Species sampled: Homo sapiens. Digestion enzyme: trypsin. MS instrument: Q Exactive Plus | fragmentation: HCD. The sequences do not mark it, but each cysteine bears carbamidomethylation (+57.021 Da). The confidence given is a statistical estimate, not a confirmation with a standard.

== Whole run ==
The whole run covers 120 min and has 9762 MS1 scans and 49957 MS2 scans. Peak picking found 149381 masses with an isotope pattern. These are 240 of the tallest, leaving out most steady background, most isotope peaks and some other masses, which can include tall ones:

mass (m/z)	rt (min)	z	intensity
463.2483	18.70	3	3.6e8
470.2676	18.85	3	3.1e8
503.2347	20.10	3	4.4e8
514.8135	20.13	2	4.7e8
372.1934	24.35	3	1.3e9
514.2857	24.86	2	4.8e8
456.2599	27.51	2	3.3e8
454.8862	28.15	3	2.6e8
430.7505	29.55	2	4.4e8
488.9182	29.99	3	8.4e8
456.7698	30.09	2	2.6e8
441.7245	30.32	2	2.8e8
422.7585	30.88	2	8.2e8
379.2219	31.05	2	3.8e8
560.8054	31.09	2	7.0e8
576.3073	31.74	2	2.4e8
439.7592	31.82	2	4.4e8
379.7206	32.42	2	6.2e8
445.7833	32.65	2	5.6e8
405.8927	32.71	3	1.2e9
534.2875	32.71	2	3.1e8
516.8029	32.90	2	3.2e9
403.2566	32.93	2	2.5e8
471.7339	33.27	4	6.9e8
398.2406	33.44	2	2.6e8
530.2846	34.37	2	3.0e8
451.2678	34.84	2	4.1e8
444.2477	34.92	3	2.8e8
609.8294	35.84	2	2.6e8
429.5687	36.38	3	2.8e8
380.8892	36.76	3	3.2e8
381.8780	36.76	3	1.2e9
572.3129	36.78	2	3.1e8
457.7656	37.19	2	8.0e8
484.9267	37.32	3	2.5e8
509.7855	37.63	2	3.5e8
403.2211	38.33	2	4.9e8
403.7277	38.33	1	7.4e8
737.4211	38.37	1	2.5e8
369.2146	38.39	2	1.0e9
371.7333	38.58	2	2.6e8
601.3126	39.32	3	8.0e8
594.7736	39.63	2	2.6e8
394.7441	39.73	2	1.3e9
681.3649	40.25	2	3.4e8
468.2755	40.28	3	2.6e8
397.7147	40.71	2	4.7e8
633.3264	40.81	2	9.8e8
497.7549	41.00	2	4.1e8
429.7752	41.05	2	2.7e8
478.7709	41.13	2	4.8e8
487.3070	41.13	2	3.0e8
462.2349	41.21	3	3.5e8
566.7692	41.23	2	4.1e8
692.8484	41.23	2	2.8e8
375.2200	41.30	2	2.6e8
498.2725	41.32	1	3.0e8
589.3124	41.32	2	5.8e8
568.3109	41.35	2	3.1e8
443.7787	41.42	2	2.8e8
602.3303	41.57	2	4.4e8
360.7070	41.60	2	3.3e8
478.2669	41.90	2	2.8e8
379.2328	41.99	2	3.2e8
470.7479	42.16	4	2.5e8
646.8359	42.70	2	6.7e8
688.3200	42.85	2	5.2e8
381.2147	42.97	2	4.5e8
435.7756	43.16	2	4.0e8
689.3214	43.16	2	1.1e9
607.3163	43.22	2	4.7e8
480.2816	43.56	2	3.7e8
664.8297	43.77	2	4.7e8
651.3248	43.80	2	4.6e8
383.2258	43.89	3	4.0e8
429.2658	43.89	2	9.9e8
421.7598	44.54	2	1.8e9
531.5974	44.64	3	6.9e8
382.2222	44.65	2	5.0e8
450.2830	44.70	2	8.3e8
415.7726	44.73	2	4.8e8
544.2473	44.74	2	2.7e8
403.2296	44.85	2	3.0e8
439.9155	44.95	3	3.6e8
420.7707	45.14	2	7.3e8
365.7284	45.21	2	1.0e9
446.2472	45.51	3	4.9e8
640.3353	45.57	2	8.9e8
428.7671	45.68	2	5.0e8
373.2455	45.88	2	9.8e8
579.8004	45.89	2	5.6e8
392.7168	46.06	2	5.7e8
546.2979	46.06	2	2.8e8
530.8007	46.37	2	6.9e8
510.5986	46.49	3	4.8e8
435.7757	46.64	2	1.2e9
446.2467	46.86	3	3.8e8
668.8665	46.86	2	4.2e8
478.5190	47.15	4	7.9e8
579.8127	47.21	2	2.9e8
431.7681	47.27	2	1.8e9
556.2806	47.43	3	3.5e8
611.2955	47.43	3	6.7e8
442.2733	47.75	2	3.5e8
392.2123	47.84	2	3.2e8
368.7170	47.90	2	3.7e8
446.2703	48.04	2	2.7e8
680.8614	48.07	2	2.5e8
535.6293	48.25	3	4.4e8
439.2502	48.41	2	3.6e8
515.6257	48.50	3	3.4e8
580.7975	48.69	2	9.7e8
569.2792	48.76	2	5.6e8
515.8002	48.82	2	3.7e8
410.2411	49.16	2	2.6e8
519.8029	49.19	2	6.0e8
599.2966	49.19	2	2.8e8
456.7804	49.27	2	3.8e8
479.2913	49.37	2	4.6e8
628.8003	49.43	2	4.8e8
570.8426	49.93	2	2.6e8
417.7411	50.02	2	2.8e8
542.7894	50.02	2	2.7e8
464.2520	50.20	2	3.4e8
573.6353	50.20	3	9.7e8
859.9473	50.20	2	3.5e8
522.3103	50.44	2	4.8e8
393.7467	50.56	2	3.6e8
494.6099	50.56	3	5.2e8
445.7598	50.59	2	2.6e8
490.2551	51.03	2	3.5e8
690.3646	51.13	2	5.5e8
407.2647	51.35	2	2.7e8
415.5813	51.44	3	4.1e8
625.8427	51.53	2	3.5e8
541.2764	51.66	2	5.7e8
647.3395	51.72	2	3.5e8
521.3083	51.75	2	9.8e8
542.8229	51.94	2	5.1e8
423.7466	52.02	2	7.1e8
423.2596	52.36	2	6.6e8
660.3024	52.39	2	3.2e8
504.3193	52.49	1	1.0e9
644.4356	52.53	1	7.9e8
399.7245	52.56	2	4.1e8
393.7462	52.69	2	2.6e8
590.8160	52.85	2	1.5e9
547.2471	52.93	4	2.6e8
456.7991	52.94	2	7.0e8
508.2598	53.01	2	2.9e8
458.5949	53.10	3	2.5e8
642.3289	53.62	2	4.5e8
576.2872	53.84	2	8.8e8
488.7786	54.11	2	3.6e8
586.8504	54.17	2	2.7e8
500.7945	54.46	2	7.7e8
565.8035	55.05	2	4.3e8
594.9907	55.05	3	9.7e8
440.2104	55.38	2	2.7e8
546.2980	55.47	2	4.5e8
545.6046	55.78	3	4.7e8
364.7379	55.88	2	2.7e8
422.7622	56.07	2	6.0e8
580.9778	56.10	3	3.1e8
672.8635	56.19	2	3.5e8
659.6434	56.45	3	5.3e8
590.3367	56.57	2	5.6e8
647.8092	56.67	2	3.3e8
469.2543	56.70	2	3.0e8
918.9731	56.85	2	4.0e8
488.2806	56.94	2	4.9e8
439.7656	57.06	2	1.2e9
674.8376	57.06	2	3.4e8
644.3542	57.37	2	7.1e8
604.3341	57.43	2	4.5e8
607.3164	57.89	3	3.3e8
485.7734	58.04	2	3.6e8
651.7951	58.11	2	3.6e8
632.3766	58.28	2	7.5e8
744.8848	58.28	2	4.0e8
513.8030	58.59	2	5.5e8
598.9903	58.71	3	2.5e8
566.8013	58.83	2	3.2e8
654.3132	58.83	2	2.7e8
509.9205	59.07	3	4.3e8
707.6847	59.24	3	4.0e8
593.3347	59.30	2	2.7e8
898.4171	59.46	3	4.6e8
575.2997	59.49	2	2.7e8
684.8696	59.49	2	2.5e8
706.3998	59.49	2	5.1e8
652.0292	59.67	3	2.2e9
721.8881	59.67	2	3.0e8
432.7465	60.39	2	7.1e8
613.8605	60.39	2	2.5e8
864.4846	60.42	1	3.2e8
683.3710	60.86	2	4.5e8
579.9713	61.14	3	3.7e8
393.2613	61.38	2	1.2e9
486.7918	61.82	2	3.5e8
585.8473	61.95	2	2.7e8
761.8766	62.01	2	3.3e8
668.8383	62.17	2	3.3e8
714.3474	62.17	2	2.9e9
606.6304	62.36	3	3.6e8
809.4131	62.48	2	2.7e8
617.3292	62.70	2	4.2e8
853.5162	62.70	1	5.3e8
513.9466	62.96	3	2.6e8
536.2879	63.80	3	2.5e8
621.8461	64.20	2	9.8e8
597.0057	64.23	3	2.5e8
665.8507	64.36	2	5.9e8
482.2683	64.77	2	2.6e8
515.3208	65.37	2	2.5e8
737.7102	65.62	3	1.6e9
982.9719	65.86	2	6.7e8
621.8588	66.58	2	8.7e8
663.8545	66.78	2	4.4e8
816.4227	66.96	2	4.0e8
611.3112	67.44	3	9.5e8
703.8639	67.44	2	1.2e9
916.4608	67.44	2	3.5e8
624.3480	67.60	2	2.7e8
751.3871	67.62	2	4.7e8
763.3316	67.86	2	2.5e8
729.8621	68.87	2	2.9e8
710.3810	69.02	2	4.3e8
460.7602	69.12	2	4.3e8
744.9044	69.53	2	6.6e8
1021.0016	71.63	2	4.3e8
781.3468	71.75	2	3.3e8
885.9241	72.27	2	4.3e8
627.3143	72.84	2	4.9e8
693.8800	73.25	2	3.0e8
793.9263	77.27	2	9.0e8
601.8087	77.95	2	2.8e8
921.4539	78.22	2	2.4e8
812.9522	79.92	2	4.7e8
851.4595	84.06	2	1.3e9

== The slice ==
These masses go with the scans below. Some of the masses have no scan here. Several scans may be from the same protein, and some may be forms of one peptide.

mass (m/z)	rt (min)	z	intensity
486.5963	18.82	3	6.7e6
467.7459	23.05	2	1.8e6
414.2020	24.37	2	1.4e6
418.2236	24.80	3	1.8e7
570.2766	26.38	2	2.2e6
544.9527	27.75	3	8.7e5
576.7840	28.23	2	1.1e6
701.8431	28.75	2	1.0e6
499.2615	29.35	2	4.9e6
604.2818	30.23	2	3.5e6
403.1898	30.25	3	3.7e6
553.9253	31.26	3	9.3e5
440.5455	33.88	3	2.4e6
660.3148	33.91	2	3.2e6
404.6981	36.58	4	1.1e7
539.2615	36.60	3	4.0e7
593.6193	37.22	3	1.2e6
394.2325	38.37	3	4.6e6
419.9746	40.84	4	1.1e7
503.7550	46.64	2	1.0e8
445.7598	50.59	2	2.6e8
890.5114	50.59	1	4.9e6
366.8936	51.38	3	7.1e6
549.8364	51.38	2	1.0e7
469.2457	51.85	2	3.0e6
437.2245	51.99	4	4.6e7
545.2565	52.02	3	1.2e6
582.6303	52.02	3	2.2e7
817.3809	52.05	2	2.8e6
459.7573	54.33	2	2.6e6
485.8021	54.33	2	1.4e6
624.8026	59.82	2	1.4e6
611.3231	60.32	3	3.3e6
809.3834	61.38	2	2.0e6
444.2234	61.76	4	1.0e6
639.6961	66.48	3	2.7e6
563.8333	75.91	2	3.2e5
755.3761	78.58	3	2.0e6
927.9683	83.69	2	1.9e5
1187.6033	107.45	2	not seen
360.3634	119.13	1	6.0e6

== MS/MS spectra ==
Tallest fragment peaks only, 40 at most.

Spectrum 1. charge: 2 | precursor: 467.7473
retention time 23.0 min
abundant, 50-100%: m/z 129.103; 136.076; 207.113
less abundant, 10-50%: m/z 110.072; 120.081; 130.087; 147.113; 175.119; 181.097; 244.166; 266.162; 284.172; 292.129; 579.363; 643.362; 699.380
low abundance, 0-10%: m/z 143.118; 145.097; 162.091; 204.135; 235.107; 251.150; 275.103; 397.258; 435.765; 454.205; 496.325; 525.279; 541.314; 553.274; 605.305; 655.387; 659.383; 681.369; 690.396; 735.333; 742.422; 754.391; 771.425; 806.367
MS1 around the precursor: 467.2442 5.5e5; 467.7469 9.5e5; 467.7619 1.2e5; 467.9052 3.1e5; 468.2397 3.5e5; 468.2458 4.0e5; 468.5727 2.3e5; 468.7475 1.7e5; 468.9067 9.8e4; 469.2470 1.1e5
Likeliest peptide: YQM[Oxidation]VIHK
How sure: very high
Protein: Arginyl-tRNA--protein transferase 1 (ATE1, O95260)
What each peak is: 110.072 = immonium H, 129.103 = y1-18, 130.087 = y1-17, 136.076 = immonium Y, 147.113 = y1, 251.150 = int IH, 266.162 = y2-18, 275.103 = b2-17, 284.172 = y2, 292.129 = b2, 397.258 = y3, 496.325 = y4, 579.363 = y5-64, 643.362 = y5, 754.391 = y6-17, 771.425 = y6

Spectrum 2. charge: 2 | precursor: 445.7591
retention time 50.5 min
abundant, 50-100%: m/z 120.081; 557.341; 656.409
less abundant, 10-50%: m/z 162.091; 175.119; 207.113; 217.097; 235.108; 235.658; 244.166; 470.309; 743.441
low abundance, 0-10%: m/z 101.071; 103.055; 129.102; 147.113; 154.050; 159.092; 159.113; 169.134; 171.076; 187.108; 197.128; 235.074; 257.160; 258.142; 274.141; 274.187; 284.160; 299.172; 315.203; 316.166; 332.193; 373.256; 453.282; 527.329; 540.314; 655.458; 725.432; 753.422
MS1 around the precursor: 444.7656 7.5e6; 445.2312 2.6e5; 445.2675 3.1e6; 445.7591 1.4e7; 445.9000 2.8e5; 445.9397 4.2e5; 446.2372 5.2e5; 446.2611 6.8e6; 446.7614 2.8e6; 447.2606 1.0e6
Likeliest peptide: FSVSPVVR
How sure: very high
Protein: Elongation factor 2 (EEF2, P13639)
What each peak is: 120.081 = immonium F, 159.113 = int SV-28, 169.134 = int PV-28, 175.119 = y1, 187.108 = int SV, 197.128 = int PV, 207.113 = a2, 217.097 = b2-18, 235.108 = b2, 235.658 = y4^2+, 257.160 = y2-17, 274.141 = int SVS, 274.187 = y2, 284.160 = int VSP, 316.166 = b3-18, 373.256 = y3, 453.282 = y4-17, 470.309 = y4, 540.314 = y5-17, 557.341 = y5, 656.409 = y6, 725.432 = y7-18, 743.441 = y7

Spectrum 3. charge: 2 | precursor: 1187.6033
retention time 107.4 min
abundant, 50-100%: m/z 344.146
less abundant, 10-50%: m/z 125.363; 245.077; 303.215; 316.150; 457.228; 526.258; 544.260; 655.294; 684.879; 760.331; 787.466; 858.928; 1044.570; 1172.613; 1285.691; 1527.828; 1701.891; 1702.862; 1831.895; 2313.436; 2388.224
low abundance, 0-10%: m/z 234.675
Likeliest peptide: [Formyl]-SEVLSESSELLQQELEELRK
How sure: high
Protein: Thyroid receptor-interacting protein 11 (TRIP11, Q15643)
What each peak is: 245.077 = b2, 303.215 = y2, 316.150 = a3, 344.146 = b3, 457.228 = b4, 526.258 = b5-18, 544.260 = b5, 655.294 = b6-18, 760.331 = b7, 787.466 = y6, 1044.570 = y8, 1172.613 = y9, 1285.691 = y10, 1527.828 = y12, 1701.891 = y14

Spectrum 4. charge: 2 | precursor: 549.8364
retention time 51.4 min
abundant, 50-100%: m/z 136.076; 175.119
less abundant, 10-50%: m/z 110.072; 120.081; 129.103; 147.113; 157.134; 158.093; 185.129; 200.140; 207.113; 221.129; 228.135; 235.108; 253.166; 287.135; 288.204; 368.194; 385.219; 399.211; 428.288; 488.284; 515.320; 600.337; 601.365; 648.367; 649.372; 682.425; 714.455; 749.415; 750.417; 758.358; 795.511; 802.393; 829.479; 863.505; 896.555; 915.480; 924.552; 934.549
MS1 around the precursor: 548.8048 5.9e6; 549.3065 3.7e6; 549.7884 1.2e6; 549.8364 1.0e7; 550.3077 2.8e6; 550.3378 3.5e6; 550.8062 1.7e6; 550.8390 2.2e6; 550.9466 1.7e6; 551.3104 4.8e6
Likeliest peptide: IRDLIAIER
How sure: very high
Protein: Peptide-N(4)-(N-acetyl-beta-glucosaminyl)asparagine amidase (NGLY1, Q96IV0)
What each peak is: 158.093 = y1-17, 175.119 = y1, 253.166 = b2-17, 287.135 = y2-17, 368.194 = b3-17, 385.219 = b3, 488.284 = y4, 601.365 = y5, 682.425 = b6, 714.455 = y6, 795.511 = b7, 829.479 = y7, 896.555 = a8, 924.552 = b8

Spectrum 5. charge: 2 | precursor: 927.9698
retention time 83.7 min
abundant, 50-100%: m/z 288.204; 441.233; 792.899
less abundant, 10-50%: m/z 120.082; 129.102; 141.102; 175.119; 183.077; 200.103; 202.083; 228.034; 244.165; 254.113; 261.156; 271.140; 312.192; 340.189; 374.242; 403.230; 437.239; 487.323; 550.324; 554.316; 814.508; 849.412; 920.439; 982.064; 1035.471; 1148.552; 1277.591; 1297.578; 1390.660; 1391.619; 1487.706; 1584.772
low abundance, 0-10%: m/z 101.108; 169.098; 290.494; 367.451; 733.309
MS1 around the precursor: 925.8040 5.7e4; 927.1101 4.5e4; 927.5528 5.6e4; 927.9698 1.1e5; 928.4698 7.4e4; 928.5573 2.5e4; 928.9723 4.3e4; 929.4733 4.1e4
Likeliest peptide: QAAPPIELDAVW[Dioxidation]EDIR
How sure: high
Protein: Pre-mRNA-processing factor 40 homolog A (PRPF40A, O75400)
What each peak is: 141.102 = int AP-28, 169.098 = int AP, 175.119 = y1, 183.077 = b2-17, 200.103 = b2, 254.113 = b3-17, 271.140 = b3, 288.204 = y2, 340.189 = int PIE, 403.230 = y3, 437.239 = int PPIE, 550.324 = int PPIEL, 733.309 = y5-17, 792.899 = y13^2+, 849.412 = y6, 920.439 = y7, 1035.471 = y8, 1148.552 = y9, 1277.591 = y10, 1584.772 = y13

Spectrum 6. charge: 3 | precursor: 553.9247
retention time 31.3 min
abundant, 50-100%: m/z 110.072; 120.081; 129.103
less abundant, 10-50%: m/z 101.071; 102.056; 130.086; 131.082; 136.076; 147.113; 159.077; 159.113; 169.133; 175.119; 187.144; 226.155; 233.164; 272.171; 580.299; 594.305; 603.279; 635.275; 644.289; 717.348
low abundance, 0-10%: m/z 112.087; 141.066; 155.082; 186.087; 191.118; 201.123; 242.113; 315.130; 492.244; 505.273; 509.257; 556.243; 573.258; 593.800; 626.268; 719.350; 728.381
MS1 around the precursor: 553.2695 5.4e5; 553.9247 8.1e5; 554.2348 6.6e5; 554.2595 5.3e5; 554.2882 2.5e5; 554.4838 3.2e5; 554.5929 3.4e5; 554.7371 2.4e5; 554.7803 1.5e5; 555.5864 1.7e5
Likeliest peptide: unidentified

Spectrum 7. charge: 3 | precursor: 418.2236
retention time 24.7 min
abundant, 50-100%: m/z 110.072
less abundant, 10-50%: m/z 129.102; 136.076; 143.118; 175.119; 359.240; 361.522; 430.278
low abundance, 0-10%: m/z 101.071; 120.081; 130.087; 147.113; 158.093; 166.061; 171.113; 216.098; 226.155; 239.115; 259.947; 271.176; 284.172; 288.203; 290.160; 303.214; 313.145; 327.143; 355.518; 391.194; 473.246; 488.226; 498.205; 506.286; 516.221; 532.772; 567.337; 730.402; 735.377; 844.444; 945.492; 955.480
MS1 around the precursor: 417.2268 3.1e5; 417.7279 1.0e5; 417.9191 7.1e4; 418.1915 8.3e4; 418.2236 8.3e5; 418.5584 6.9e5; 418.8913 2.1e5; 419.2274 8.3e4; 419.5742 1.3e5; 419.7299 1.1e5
Likeliest peptide: AVHTNYHAALR
How sure: very high
Protein: 4'-phosphopantetheine phosphatase (PANK4, Q9NVE7)
What each peak is: 110.072 = immonium H, 136.076 = immonium Y, 143.118 = a2, 158.093 = y1-17, 171.113 = b2, 175.119 = y1, 216.098 = int TN, 239.115 = int HT, 271.176 = y2-17, 284.172 = y5^2+, 288.203 = y2, 290.160 = b3-18, 359.240 = y3, 361.522 = y9^3+, 430.278 = y4, 473.246 = y8^2+, 516.221 = int HTNY, 532.772 = y9-18^2+, 567.337 = y5, 730.402 = y6, 844.444 = y7, 945.492 = y8

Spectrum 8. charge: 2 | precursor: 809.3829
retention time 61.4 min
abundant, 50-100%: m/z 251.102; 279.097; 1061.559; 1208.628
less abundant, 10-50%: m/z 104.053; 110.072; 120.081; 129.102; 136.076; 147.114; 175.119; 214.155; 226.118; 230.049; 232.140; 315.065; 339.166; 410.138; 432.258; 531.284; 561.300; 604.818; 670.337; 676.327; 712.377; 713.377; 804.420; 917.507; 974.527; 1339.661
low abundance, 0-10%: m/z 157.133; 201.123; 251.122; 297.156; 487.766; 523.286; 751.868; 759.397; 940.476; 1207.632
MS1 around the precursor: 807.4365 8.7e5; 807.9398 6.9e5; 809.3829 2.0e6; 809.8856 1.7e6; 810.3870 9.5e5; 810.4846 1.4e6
Likeliest peptide: DYMFSGLKDETVGR
How sure: very high
Protein: Protein XRP2 (RP2, O75695)
What each peak is: 104.053 = immonium M, 120.081 = immonium F, 136.076 = immonium Y, 175.119 = y1, 201.123 = int TV, 232.140 = y2, 251.102 = a2, 279.097 = b2, 410.138 = b3, 432.258 = y4, 487.766 = y9^2+, 531.284 = y10^2+, 561.300 = y5, 604.818 = y11^2+, 670.337 = y12^2+, 676.327 = y6, 751.868 = y13^2+, 804.420 = y7, 917.507 = y8, 974.527 = y9, 1061.559 = y10, 1208.628 = y11, 1339.661 = y12

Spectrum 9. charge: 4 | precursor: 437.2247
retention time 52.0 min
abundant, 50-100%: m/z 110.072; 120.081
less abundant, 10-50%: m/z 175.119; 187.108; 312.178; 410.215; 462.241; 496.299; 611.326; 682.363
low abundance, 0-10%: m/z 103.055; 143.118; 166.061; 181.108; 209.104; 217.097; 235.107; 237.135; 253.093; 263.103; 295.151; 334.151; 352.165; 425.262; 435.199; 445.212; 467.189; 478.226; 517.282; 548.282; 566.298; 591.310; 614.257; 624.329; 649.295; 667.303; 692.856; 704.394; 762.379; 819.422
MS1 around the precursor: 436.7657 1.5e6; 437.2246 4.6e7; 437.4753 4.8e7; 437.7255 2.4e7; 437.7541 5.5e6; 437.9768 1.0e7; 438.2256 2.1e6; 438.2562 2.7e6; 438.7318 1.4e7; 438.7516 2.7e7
Likeliest peptide: FDVHDVTLHADAIHR
How sure: very high
Protein: Elongation factor 2 (EEF2, P13639)
What each peak is: 110.072 = immonium H, 120.081 = immonium F, 175.119 = y1, 181.108 = int HA-28, 209.104 = int HA, 235.107 = a2, 237.135 = int VH, 253.093 = int HD, 263.103 = b2, 295.151 = y2-17, 312.178 = y2, 410.215 = y7^2+, 425.262 = y3, 462.241 = y12^3+, 467.189 = int DVHD, 496.299 = y4, 517.282 = y9^2+, 611.326 = y5, 614.257 = b5, 624.329 = y11^2+, 682.363 = y6, 692.856 = y12^2+, 819.422 = y7

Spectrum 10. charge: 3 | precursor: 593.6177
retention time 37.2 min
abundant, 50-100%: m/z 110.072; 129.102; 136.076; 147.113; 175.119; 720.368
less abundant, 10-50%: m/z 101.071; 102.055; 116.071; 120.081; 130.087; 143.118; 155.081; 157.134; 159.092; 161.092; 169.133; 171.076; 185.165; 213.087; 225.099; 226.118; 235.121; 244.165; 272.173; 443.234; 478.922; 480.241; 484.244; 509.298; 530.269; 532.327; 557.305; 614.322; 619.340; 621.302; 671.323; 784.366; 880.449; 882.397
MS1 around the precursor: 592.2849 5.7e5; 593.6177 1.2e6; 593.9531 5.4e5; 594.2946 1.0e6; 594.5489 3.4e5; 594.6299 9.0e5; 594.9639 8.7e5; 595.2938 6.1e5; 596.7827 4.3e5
Likeliest peptide: STSHKPDEIYGM[Oxidation]IER
How sure: high
Protein: N(6)-adenosine-methyltransferase catalytic subunit METTL3 (METTL3, Q86U44)
What each peak is: 102.055 = immonium E, 110.072 = immonium H, 136.076 = immonium Y, 161.092 = a2, 171.076 = b2-18, 175.119 = y1, 557.305 = y5-64, 621.302 = y5, 720.368 = y6-64, 784.366 = y6, 882.397 = b8

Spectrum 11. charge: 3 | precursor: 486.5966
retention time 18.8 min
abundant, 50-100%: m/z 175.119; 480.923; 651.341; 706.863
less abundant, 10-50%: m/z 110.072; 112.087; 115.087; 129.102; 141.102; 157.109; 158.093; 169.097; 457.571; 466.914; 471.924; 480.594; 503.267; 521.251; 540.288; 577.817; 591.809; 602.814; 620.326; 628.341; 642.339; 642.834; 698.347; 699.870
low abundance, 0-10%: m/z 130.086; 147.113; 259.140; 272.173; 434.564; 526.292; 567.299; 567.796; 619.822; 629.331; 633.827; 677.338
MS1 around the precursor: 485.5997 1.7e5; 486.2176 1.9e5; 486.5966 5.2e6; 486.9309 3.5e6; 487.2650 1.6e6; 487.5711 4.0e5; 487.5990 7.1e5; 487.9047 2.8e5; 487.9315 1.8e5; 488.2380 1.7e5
Likeliest peptide: RRGYQVTGVFM[Oxidation]K
How sure: very low
Protein: Mitochondrial tRNA-specific 2-thiouridylase 1 (TRMU, O75648), if the peptide is right
What each peak is: 112.087 = immonium R-17, 129.102 = y1-18, 130.086 = y1-17, 147.113 = y1, 157.109 = b2^2+, 434.564 = y11^3+, 480.594 = p-18^3+, 480.923 = p-17^3+, 540.288 = y4, 642.339 = y11-18^2+, 642.834 = y11-17^2+, 651.341 = y11^2+, 698.347 = y6

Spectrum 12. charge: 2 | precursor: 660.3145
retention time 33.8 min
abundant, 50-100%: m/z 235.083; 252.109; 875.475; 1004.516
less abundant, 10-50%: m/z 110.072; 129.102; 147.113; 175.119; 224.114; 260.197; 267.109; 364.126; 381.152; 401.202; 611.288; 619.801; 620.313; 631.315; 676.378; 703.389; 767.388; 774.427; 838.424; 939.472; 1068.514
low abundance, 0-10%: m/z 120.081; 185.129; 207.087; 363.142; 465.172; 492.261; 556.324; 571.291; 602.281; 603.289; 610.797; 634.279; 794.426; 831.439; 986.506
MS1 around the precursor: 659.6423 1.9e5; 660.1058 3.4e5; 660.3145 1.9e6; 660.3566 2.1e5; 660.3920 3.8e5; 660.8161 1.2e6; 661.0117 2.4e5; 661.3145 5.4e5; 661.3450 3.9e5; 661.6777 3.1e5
Likeliest peptide: NHETAFQGM[Oxidation]LR
How sure: very high
Protein: Induced myeloid leukemia cell differentiation protein Mcl-1 (MCL1, Q07820)
What each peak is: 110.072 = immonium H, 120.081 = immonium F, 175.119 = y1, 224.114 = a2, 235.083 = b2-17, 252.109 = b2, 267.109 = int HE, 363.142 = b3-18, 364.126 = b3-17, 381.152 = b3, 465.172 = b4-17, 492.261 = y4, 556.324 = y5-64, 571.291 = y10-64^2+, 603.289 = y10^2+, 620.313 = y5, 703.389 = y6-64, 767.388 = y6, 774.427 = y7-64, 838.424 = y7, 875.475 = y8-64, 939.472 = y8, 1004.516 = y9-64, 1068.514 = y9

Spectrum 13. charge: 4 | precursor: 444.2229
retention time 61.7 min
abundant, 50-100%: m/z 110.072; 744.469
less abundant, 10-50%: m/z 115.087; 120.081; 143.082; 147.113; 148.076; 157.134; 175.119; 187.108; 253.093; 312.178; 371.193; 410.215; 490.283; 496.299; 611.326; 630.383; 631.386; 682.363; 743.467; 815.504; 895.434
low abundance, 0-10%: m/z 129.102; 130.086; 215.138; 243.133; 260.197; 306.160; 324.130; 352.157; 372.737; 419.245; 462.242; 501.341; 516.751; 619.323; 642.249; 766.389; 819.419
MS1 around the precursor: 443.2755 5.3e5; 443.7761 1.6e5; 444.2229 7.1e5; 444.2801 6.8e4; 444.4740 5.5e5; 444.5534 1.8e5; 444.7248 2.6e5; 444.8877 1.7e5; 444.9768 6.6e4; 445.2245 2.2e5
Against scan 9, the neutral mass is about 27.99 Da heavier. The peaks in common include that scan's y1, y2, y4, y5, y6, y7, y7^2+ and y12^3+. Moved by the same mass: scan 9's b5 to 642.249.
Likeliest peptide: [Formyl]-FDVHDVTLHADAIHR
How sure: moderate
Protein: Elongation factor 2 (EEF2, P13639), if the peptide is right
What each peak is: 110.072 = immonium H, 120.081 = immonium F, 148.076 = a1, 175.119 = y1, 215.138 = int TL, 253.093 = int HD, 312.178 = y2, 324.130 = int HAD, 371.193 = int ADAI, 410.215 = y7^2+, 462.242 = y12^3+, 496.299 = y4, 611.326 = y5, 642.249 = b5, 682.363 = y6, 819.419 = y7

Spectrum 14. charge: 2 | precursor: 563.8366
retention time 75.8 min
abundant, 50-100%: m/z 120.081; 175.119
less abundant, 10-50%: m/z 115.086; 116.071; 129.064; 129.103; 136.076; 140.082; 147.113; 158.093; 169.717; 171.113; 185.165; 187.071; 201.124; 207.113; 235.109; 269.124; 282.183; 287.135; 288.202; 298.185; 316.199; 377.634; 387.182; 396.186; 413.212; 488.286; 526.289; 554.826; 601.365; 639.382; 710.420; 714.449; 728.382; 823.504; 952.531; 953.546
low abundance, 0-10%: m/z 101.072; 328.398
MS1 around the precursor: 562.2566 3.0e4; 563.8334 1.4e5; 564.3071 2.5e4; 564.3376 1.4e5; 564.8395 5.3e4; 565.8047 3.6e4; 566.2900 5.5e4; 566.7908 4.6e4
Against scan 4, the neutral mass is about 28.00 Da heavier. Recurring here: that scan's y1, y4, y5 and y6. Shifted by that mass: scan 4's b3 to 413.212, b6 to 710.420, b7 to 823.504, b8 to 952.531.
Likeliest peptide: [Formyl]-IRDLIAIER
How sure: moderate
Protein: Peptide-N(4)-(N-acetyl-beta-glucosaminyl)asparagine amidase (NGLY1, Q96IV0), if the peptide is right
What each peak is: 158.093 = y1-17, 175.119 = y1, 287.135 = y2-17, 298.185 = b2, 396.186 = b3-17, 413.212 = b3, 488.286 = y4, 526.289 = b4, 554.826 = p-18^2+, 601.365 = y5, 639.382 = b5, 710.420 = b6, 714.449 = y6, 823.504 = b7, 952.531 = b8

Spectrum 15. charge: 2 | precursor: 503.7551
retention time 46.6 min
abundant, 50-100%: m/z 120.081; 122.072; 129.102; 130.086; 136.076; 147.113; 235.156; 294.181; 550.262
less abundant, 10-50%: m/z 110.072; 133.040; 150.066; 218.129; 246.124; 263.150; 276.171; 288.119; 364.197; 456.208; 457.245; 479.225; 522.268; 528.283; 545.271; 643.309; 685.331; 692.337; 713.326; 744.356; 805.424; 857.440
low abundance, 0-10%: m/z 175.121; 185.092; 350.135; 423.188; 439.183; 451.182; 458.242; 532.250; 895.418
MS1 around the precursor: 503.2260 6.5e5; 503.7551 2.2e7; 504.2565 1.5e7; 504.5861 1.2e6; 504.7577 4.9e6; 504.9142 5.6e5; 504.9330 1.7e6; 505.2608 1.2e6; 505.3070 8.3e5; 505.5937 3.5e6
Likeliest peptide: SIPDHYFK
How sure: high
Protein: Interleukin-7 receptor subunit alpha (IL7R, P16871)
What each peak is: 110.072 = immonium H, 120.081 = immonium F, 129.102 = y1-18, 130.086 = y1-17, 136.076 = immonium Y, 147.113 = y1, 276.171 = y2-18, 294.181 = y2, 457.245 = y3, 522.268 = a5, 532.250 = b5-18, 550.262 = b5, 685.331 = a6, 713.326 = b6

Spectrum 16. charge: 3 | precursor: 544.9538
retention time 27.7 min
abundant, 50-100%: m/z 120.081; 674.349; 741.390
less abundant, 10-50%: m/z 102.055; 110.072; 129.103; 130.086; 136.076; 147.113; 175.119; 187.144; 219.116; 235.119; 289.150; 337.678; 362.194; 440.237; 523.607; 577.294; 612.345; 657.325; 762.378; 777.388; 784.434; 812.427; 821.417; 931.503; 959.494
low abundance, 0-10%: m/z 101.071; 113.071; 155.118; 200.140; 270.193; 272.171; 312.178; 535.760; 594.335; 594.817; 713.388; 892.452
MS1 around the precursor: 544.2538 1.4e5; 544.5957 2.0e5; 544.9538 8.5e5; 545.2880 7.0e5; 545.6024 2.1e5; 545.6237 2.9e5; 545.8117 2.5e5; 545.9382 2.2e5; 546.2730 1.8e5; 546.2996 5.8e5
Likeliest peptide: RIPGSTEAFPHQHR
How sure: very high
Protein: Paired amphipathic helix protein Sin3a (SIN3A, Q96ST3)
What each peak is: 101.071 = immonium Q, 102.055 = immonium E, 110.072 = immonium H, 120.081 = immonium F, 175.119 = y1, 235.119 = int PH, 270.193 = b2, 289.150 = y4^2+, 312.178 = y2, 337.678 = y5^2+, 362.194 = b7-18^2+, 440.237 = y3, 577.294 = y4, 594.335 = b6-18, 612.345 = b6, 657.325 = y5-17, 674.349 = y5, 741.390 = b7, 784.434 = a8, 812.427 = b8, 821.417 = y6, 892.452 = y7, 931.503 = a9, 959.494 = b9

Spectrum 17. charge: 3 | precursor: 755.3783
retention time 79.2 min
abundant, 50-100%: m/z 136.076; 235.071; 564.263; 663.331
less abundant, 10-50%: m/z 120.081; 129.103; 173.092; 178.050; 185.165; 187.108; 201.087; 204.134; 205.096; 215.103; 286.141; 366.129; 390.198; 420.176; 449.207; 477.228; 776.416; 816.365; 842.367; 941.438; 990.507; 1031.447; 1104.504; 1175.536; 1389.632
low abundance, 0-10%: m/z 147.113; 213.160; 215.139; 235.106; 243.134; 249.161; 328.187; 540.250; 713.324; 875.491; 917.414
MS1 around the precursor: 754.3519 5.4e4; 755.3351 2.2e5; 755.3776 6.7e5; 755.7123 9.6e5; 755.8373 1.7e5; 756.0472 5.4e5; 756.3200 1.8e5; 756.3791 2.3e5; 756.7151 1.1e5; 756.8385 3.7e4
Likeliest peptide: AEFEVHEVYAVDVLVSSGEGK
How sure: very high
Protein: Proliferation-associated protein 2G4 (PA2G4, Q9UQ80)
What each peak is: 120.081 = immonium F, 129.103 = y1-18, 136.076 = immonium Y, 147.113 = y1, 173.092 = a2, 185.165 = int VL-28, 187.108 = y2-17, 201.087 = b2, 204.134 = y2, 213.160 = int VL, 215.103 = int VD, 235.106 = int YA, 286.141 = int AVD, 328.187 = int DVL, 390.198 = y4, 449.207 = int YAVD, 477.228 = y5, 564.263 = y6, 663.331 = y7, 713.324 = b6, 776.416 = y8, 842.367 = b7, 875.491 = y9, 941.438 = b8, 990.507 = y10, 1104.504 = b9, 1175.536 = b10, 1389.632 = b12

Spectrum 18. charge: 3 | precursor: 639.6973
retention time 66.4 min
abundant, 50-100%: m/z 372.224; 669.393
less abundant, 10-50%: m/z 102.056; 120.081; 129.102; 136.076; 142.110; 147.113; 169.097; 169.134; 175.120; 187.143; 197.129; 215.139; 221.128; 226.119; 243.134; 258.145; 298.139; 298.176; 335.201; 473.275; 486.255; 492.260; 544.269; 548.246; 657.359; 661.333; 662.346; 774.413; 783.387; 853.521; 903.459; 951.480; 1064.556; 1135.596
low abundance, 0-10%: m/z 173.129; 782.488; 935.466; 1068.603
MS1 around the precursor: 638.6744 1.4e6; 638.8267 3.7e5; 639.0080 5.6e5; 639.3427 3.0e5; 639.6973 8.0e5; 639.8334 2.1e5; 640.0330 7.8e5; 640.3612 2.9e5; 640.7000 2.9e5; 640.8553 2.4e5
Likeliest peptide: DKLEPEAPALALPVTPQK
How sure: very high
Protein: RNA polymerase II-associated protein 1 (RPAP1, Q9BWH6)
What each peak is: 102.056 = immonium E, 129.102 = y1-18, 147.113 = y1, 169.097 = int AP, 169.134 = int PV-28, 197.129 = int PV, 215.139 = int LE-28, 226.119 = b2-18, 243.134 = int LE, 258.145 = y2-17, 298.139 = int PEA, 298.176 = int PVT, 335.201 = y6^2+, 372.224 = y3, 473.275 = y4, 486.255 = b4, 669.393 = y6, 782.488 = y7, 783.387 = b7, 853.521 = y8, 951.480 = b9, 1064.556 = b10, 1135.596 = b11

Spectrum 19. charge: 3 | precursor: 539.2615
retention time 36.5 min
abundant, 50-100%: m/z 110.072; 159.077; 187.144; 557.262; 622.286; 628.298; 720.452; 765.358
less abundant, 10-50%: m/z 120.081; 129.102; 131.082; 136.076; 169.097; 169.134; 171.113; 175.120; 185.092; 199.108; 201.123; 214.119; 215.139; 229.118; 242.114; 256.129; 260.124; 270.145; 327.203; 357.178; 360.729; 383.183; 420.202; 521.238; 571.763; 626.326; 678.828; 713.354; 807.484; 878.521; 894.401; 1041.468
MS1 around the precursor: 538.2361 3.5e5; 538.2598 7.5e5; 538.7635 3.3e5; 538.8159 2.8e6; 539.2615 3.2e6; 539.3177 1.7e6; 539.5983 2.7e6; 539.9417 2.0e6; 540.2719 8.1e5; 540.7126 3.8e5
Likeliest peptide: TGTITTFEHAHNMR
How sure: very high
Protein: Elongation factor 2 (EEF2, P13639)
What each peak is: 110.072 = immonium H, 120.081 = immonium F, 131.082 = a2, 159.077 = b2, 175.120 = y1, 187.144 = int TI-28, 215.139 = int TI, 242.114 = b3-18, 260.124 = b3, 383.183 = y6^2+, 420.202 = y3, 521.238 = y8^2+, 557.262 = y4, 571.763 = y9^2+, 622.286 = y10^2+, 628.298 = y5, 678.828 = y11^2+, 765.358 = y6, 894.401 = y7, 1041.468 = y8

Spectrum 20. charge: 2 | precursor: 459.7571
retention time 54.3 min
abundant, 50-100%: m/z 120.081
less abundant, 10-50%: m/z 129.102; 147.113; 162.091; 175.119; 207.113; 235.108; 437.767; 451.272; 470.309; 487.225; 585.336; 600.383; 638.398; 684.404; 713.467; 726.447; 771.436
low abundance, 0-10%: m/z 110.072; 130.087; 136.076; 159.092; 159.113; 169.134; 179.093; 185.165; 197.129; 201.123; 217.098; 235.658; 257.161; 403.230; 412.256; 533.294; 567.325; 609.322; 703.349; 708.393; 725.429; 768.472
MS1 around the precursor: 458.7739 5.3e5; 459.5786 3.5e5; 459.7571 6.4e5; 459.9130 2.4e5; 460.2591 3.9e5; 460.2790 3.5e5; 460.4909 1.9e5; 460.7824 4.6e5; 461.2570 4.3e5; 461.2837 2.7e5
Compared with scan 2, the neutral mass is about 28.00 Da heavier. The peaks in common include scan 2's b2, y1, y4 and y4^2+. Moved by the same mass: that scan's y5 to 585.336, y6 to 684.404, y7 to 771.436.
Likeliest peptide: FSVS[Formyl]PVVR
How sure: high
Protein: Elongation factor 2 (EEF2, P13639)
What each peak is: 120.081 = immonium F, 169.134 = int PV-28, 175.119 = y1, 197.129 = int PV, 207.113 = a2, 217.098 = b2-18, 235.108 = b2, 235.658 = y4^2+, 257.161 = y2-17, 470.309 = y4, 567.325 = y5-18, 585.336 = y5, 684.404 = y6, 771.436 = y7

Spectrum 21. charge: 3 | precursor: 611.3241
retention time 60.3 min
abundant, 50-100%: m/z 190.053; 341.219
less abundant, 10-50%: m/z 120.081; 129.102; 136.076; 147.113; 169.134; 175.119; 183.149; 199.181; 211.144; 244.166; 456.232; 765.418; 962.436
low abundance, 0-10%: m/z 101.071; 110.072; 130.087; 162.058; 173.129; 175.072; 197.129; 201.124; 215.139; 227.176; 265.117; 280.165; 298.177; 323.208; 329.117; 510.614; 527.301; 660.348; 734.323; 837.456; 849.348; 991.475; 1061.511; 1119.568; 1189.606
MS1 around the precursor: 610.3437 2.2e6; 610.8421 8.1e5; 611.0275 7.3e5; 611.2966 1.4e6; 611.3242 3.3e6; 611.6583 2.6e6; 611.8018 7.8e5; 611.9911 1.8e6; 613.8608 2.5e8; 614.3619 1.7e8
Likeliest peptide: [Acetyl]-M[Oxidation]LPLSIKDDEYKPPK
How sure: very high
Protein: Zinc transporter 7 (SLC30A7, Q8NEW0)
What each peak is: 129.102 = y1-18, 130.087 = y1-17, 136.076 = immonium Y, 147.113 = y1, 162.058 = a1, 173.129 = int LS-28, 183.149 = int LP-28, 190.053 = b1, 201.124 = int LS, 211.144 = int LP, 244.166 = y2, 280.165 = int PLS-18, 298.177 = int PLS, 323.208 = y3-18, 341.219 = y3, 510.614 = y13^3+, 660.348 = y11^2+, 765.418 = y13^2+, 991.475 = y8, 1119.568 = y9

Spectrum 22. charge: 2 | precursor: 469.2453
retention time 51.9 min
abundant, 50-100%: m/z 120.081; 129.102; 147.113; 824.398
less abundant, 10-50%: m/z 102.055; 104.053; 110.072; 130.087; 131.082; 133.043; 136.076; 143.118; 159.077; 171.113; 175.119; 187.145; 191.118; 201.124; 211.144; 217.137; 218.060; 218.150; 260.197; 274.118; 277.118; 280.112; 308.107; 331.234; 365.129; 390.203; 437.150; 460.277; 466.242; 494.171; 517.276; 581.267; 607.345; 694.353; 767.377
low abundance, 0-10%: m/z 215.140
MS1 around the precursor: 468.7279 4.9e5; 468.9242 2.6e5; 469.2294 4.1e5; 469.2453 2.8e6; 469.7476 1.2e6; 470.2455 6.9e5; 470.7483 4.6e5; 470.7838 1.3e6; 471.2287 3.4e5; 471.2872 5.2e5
Likeliest peptide: LGCFEIAK
How sure: very high
Protein: Protein O-GlcNAcase (OGA, O60502)
What each peak is: 102.055 = immonium E, 120.081 = immonium F, 129.102 = y1-18, 130.087 = y1-17, 133.043 = immonium C(cam), 143.118 = a2, 147.113 = y1, 171.113 = b2, 201.124 = y2-17, 218.060 = int GC, 218.150 = y2, 277.118 = int FE, 280.112 = int CF-28, 308.107 = int CF, 331.234 = y3, 365.129 = int GCF, 390.203 = int FEI, 437.150 = int CFE, 460.277 = y4, 494.171 = int GCFE, 607.345 = y5, 767.377 = y6, 824.398 = y7

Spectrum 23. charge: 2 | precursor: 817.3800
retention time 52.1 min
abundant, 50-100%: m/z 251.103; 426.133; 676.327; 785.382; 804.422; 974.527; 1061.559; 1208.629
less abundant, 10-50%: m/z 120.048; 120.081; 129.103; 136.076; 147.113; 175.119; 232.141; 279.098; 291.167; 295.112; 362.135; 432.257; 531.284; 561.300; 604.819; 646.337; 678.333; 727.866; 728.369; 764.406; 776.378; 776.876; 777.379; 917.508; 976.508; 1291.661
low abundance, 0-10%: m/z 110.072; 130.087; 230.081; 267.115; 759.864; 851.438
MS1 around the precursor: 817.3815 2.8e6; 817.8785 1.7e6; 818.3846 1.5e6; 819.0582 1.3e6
Compared with scan 8, the neutral mass is about 15.99 Da heavier. The peaks in common include scan 8's y6, y7, y8, y9, y10, y10^2+, y11 and y11^2+. Shifted by that mass, divided by the ion's charge: that scan's b3 to 426.133, y12^2+ to 678.333, y13^2+ to 759.864.
Likeliest peptide: DYM[Oxidation]FSGLKDETVGR
How sure: very high
Protein: Protein XRP2 (RP2, O75695)
What each peak is: 120.081 = immonium F, 136.076 = immonium Y, 175.119 = y1, 232.141 = y2, 251.103 = a2, 267.115 = int M[Oxidation]F-28, 279.098 = b2, 295.112 = int M[Oxidation]F, 362.135 = b3-64, 426.133 = b3, 432.257 = y4, 531.284 = y10^2+, 561.300 = y5, 604.819 = y11^2+, 646.337 = y12-64^2+, 676.327 = y6, 678.333 = y12^2+, 727.866 = y13-64^2+, 728.369 = y13-64^2+ 13C, 759.864 = y13^2+, 785.382 = p-64^2+, 804.422 = y7, 917.508 = y8, 974.527 = y9, 1061.559 = y10, 1208.629 = y11, 1291.661 = y12-64

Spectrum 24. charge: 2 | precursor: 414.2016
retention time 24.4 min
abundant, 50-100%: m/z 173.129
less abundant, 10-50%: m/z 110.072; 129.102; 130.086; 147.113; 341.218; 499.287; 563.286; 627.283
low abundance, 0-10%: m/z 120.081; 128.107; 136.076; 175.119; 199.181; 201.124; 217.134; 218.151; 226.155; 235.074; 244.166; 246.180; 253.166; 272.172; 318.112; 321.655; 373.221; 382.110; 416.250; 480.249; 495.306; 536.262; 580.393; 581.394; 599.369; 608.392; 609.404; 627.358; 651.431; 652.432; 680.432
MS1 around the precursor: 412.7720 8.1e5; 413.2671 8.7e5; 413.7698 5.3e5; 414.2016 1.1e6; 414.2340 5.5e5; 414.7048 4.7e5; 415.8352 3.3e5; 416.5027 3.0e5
Likeliest peptide: SIM[Oxidation]SM[Oxidation]VK
How sure: high
Protein: Protein O-GlcNAcase (OGA, O60502)
What each peak is: 129.102 = y1-18, 130.086 = y1-17, 147.113 = y1, 173.129 = a2, 201.124 = b2, 235.074 = int M[Oxidation]S, 246.180 = y2, 382.110 = int M[Oxidation]SM[Oxidation], 416.250 = y4-64, 480.249 = y4, 563.286 = y5-64, 627.283 = y5

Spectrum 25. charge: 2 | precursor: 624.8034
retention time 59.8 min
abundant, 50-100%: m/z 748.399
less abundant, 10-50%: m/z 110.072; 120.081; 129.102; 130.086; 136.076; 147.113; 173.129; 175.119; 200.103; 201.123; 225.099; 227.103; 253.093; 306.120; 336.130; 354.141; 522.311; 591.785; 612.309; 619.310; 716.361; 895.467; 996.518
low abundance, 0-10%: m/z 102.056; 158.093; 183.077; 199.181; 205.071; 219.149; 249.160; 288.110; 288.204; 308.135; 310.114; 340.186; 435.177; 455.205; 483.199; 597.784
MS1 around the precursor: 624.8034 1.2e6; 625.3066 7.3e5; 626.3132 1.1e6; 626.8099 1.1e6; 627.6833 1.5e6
Likeliest peptide: [Formyl]-SHTFPELAYR
How sure: moderate
Lower-ranked matches: S[Formyl]HTFPELAYR (very low)
Protein: Phenylalanine--tRNA ligase beta subunit (FARSB, Q9NSD9)
What each peak is (top candidate): 102.056 = immonium E, 110.072 = immonium H, 120.081 = immonium F, 136.076 = immonium Y, 158.093 = y1-17, 175.119 = y1, 225.099 = a2, 227.103 = int PE, 253.093 = b2, 336.130 = b3-18, 340.186 = int PEL, 354.141 = b3, 483.199 = b4-18, 748.399 = y6, 895.467 = y7, 996.518 = y8

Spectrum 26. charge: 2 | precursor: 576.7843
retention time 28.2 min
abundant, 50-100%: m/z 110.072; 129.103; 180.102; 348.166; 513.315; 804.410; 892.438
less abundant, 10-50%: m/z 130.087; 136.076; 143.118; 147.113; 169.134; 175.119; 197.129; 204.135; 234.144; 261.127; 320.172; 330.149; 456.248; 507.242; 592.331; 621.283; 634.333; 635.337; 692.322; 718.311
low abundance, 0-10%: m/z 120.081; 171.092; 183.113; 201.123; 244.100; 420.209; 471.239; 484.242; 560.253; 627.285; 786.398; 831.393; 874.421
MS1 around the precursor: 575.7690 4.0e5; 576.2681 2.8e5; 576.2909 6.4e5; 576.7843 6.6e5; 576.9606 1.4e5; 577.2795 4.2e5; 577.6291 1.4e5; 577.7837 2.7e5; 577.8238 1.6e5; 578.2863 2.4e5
Likeliest peptide: LM[Oxidation]SLANSSEGK
How sure: very high
Protein: Thyroid receptor-interacting protein 11 (TRIP11, Q15643)
What each peak is: 129.103 = y1-18, 130.087 = y1-17, 147.113 = y1, 197.129 = b2-64, 204.135 = y2, 261.127 = b2, 330.149 = b3-18, 420.209 = y4, 507.242 = y5, 621.283 = y6, 692.322 = y7, 874.421 = y9-18, 892.438 = y9

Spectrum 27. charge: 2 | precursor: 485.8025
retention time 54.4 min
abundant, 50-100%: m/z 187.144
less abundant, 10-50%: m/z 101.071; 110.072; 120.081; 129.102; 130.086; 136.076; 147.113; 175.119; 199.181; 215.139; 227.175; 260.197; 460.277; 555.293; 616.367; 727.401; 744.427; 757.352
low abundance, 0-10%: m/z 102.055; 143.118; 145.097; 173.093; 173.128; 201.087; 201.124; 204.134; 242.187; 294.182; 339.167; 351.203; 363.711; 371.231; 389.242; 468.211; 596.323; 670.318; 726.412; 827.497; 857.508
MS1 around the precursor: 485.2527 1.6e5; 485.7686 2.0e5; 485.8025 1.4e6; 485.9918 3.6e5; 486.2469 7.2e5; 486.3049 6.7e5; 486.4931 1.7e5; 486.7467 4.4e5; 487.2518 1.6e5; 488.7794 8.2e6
Likeliest peptide: LLQGVAELK
How sure: very high
Protein: Consortin (CNST, Q6PJW8)
What each peak is: 101.071 = immonium Q, 102.055 = immonium E, 129.102 = y1-18, 130.086 = y1-17, 147.113 = y1, 199.181 = a2, 227.175 = b2, 242.187 = y2-18, 260.197 = y2, 363.711 = y7-18^2+, 371.231 = y3-18, 389.242 = y3, 460.277 = y4, 616.367 = y6, 726.412 = y7-18, 727.401 = y7-17, 744.427 = y7, 857.508 = y8

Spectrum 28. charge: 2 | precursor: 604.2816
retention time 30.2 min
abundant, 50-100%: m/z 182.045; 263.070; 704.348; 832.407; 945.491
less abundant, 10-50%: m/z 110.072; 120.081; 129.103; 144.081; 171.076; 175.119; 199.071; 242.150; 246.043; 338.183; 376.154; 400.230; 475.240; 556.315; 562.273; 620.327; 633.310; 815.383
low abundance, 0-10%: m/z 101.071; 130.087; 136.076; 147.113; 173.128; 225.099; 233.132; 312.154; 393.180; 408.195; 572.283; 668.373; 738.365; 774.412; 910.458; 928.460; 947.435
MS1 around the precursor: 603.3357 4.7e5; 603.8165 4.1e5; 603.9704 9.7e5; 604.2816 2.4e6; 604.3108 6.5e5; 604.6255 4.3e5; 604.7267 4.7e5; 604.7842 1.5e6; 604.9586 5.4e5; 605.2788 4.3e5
Likeliest peptide: DM[Oxidation]LQAASHYR
How sure: very high
Protein: Nuclear pore complex protein Nup133 (NUP133, Q8WUM0)
What each peak is: 101.071 = immonium Q, 110.072 = immonium H, 136.076 = immonium Y, 175.119 = y1, 199.071 = b2-64, 225.099 = int SH, 242.150 = int LQ, 263.070 = b2, 312.154 = b3-64, 338.183 = y2, 376.154 = b3, 408.195 = y7-17^2+, 475.240 = y3, 562.273 = y4, 572.283 = p-64^2+, 633.310 = y5, 704.348 = y6, 815.383 = y7-17, 832.407 = y7, 928.460 = y8-17, 945.491 = y8

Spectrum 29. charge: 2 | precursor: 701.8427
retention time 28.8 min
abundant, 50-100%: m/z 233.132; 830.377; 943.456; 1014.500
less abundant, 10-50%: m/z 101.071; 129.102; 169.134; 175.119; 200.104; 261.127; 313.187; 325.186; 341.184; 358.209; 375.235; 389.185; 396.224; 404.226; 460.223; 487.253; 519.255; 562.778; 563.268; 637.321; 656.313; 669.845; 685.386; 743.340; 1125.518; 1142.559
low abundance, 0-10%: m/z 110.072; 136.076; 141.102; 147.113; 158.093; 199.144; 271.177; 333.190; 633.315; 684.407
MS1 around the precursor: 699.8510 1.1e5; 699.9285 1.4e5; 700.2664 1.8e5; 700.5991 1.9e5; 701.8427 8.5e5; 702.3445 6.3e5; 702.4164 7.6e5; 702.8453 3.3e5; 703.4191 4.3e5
Likeliest peptide: M[Oxidation]IQALSSHDAGTR
How sure: very high
Protein: Cullin-7 (CUL7, Q14999)
What each peak is: 101.071 = immonium Q, 110.072 = immonium H, 158.093 = y1-17, 175.119 = y1, 200.104 = int QA, 233.132 = a2, 261.127 = b2, 313.187 = int IQA, 325.186 = b3-64, 333.190 = y3, 389.185 = b3, 396.224 = b4-64, 404.226 = y4, 460.223 = b4, 519.255 = y5, 562.778 = y11-18^2+, 563.268 = y11-17^2+, 656.313 = y6, 669.845 = p-64^2+, 743.340 = y7, 830.377 = y8, 943.456 = y9, 1014.500 = y10, 1142.559 = y11

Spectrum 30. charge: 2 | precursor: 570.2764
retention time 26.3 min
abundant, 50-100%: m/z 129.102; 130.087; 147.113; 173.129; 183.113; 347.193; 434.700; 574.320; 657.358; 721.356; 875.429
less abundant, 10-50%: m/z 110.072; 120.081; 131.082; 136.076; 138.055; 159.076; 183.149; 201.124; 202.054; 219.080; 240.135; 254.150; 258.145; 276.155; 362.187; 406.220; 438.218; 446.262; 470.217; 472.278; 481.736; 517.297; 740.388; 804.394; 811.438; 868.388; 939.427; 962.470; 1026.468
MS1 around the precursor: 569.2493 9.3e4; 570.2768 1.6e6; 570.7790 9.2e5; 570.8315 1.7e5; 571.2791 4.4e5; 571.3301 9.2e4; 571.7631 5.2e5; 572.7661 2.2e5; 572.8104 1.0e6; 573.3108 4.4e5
Likeliest peptide: LSAM[Oxidation]M[Oxidation]GAVAEK
How sure: very high
Protein: N(6)-adenosine-methyltransferase catalytic subunit METTL3 (METTL3, Q86U44)
What each peak is: 129.102 = y1-18, 130.087 = y1-17, 131.082 = int SA-28, 147.113 = y1, 159.076 = int SA, 173.129 = a2, 183.113 = b2-18, 201.124 = b2, 219.080 = int AM[Oxidation], 254.150 = b3-18, 258.145 = y2-18, 276.155 = y2, 347.193 = y3, 434.700 = y8^2+, 438.218 = y9-64^2+, 446.262 = y4, 470.217 = y9^2+, 517.297 = y5, 574.320 = y6, 657.358 = y7-64, 721.356 = y7, 804.394 = y8-64, 868.388 = y8, 875.429 = y9-64, 939.427 = y9, 1026.468 = y10

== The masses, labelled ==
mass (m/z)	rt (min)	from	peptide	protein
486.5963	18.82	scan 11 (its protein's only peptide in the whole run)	RRGYQVTGVFM[Oxidation]K (only a guess)	TRMU, if the peptide is right (rests on one peptide)
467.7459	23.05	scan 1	YQM[Oxidation]VIHK	ATE1
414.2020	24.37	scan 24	SIM[Oxidation]SM[Oxidation]VK	OGA
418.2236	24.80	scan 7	AVHTNYHAALR	PANK4
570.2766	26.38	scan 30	LSAM[Oxidation]M[Oxidation]GAVAEK	METTL3
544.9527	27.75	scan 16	RIPGSTEAFPHQHR	SIN3A
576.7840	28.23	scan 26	LM[Oxidation]SLANSSEGK	TRIP11
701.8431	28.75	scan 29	M[Oxidation]IQALSSHDAGTR	CUL7
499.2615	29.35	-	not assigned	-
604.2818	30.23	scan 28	DM[Oxidation]LQAASHYR	NUP133
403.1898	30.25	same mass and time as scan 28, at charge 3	DM[Oxidation]LQAASHYR	NUP133
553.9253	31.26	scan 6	not assigned	-
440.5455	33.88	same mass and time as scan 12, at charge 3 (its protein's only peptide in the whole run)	NHETAFQGM[Oxidation]LR	MCL1 (rests on one peptide)
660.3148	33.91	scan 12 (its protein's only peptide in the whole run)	NHETAFQGM[Oxidation]LR	MCL1 (rests on one peptide)
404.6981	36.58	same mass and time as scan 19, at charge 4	TGTITTFEHAHNMR	EEF2
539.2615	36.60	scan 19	TGTITTFEHAHNMR	EEF2
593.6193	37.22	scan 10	STSHKPDEIYGM[Oxidation]IER	METTL3
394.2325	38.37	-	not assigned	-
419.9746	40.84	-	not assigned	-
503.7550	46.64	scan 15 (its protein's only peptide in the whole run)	SIPDHYFK	IL7R (rests on one peptide)
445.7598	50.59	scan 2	FSVSPVVR	EEF2
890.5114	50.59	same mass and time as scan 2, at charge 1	FSVSPVVR	EEF2
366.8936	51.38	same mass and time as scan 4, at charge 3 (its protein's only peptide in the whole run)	IRDLIAIER	NGLY1 (rests on one peptide)
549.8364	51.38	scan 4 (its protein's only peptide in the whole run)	IRDLIAIER	NGLY1 (rests on one peptide)
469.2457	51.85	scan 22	LGCFEIAK	OGA
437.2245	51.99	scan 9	FDVHDVTLHADAIHR	EEF2
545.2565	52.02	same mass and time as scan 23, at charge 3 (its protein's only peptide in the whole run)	DYM[Oxidation]FSGLKDETVGR	RP2 (rests on one peptide)
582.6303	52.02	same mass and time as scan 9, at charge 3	FDVHDVTLHADAIHR	EEF2
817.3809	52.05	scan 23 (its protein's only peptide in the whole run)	DYM[Oxidation]FSGLKDETVGR	RP2 (rests on one peptide)
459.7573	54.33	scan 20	FSVS[Formyl]PVVR	EEF2
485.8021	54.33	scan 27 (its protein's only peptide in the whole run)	LLQGVAELK	CNST (rests on one peptide)
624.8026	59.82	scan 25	[Formyl]-SHTFPELAYR (site uncertain)	FARSB
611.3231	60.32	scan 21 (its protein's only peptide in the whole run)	[Acetyl]-M[Oxidation]LPLSIKDDEYKPPK	SLC30A7 (rests on one peptide)
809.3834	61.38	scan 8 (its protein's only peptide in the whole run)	DYMFSGLKDETVGR	RP2 (rests on one peptide)
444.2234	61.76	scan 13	[Formyl]-FDVHDVTLHADAIHR (uncertain)	EEF2, if the peptide is right
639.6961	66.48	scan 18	DKLEPEAPALALPVTPQK	RPAP1
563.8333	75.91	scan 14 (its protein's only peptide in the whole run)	[Formyl]-IRDLIAIER (uncertain)	NGLY1, if the peptide is right (rests on one peptide)
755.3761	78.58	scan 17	AEFEVHEVYAVDVLVSSGEGK	PA2G4
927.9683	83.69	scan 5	QAAPPIELDAVW[Dioxidation]EDIR	PRPF40A
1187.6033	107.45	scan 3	[Formyl]-SEVLSESSELLQQELEELRK	TRIP11
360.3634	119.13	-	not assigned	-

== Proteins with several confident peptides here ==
- Scans 2, 9, 19 and 20: 3 peptides of Elongation factor 2 (EEF2, P13639). These scans cover residues 482-495, 499-506 and 702-716 of its 858 residues. Scan 13 may belong here too.
- Scans 3 and 26: 2 peptides of Thyroid receptor-interacting protein 11 (TRIP11, Q15643). These scans cover residues 1335-1354 and 1768-1778 of its 1979 residues.
- Scans 10 and 30: 2 peptides of N(6)-adenosine-methyltransferase catalytic subunit METTL3 (METTL3, Q86U44). These scans cover residues 153-163 and 509-523 of its 580 residues.
- Scans 22 and 24: 2 peptides of Protein O-GlcNAcase (OGA, O60502). These scans cover residues 649-655 and 894-901 of its 916 residues.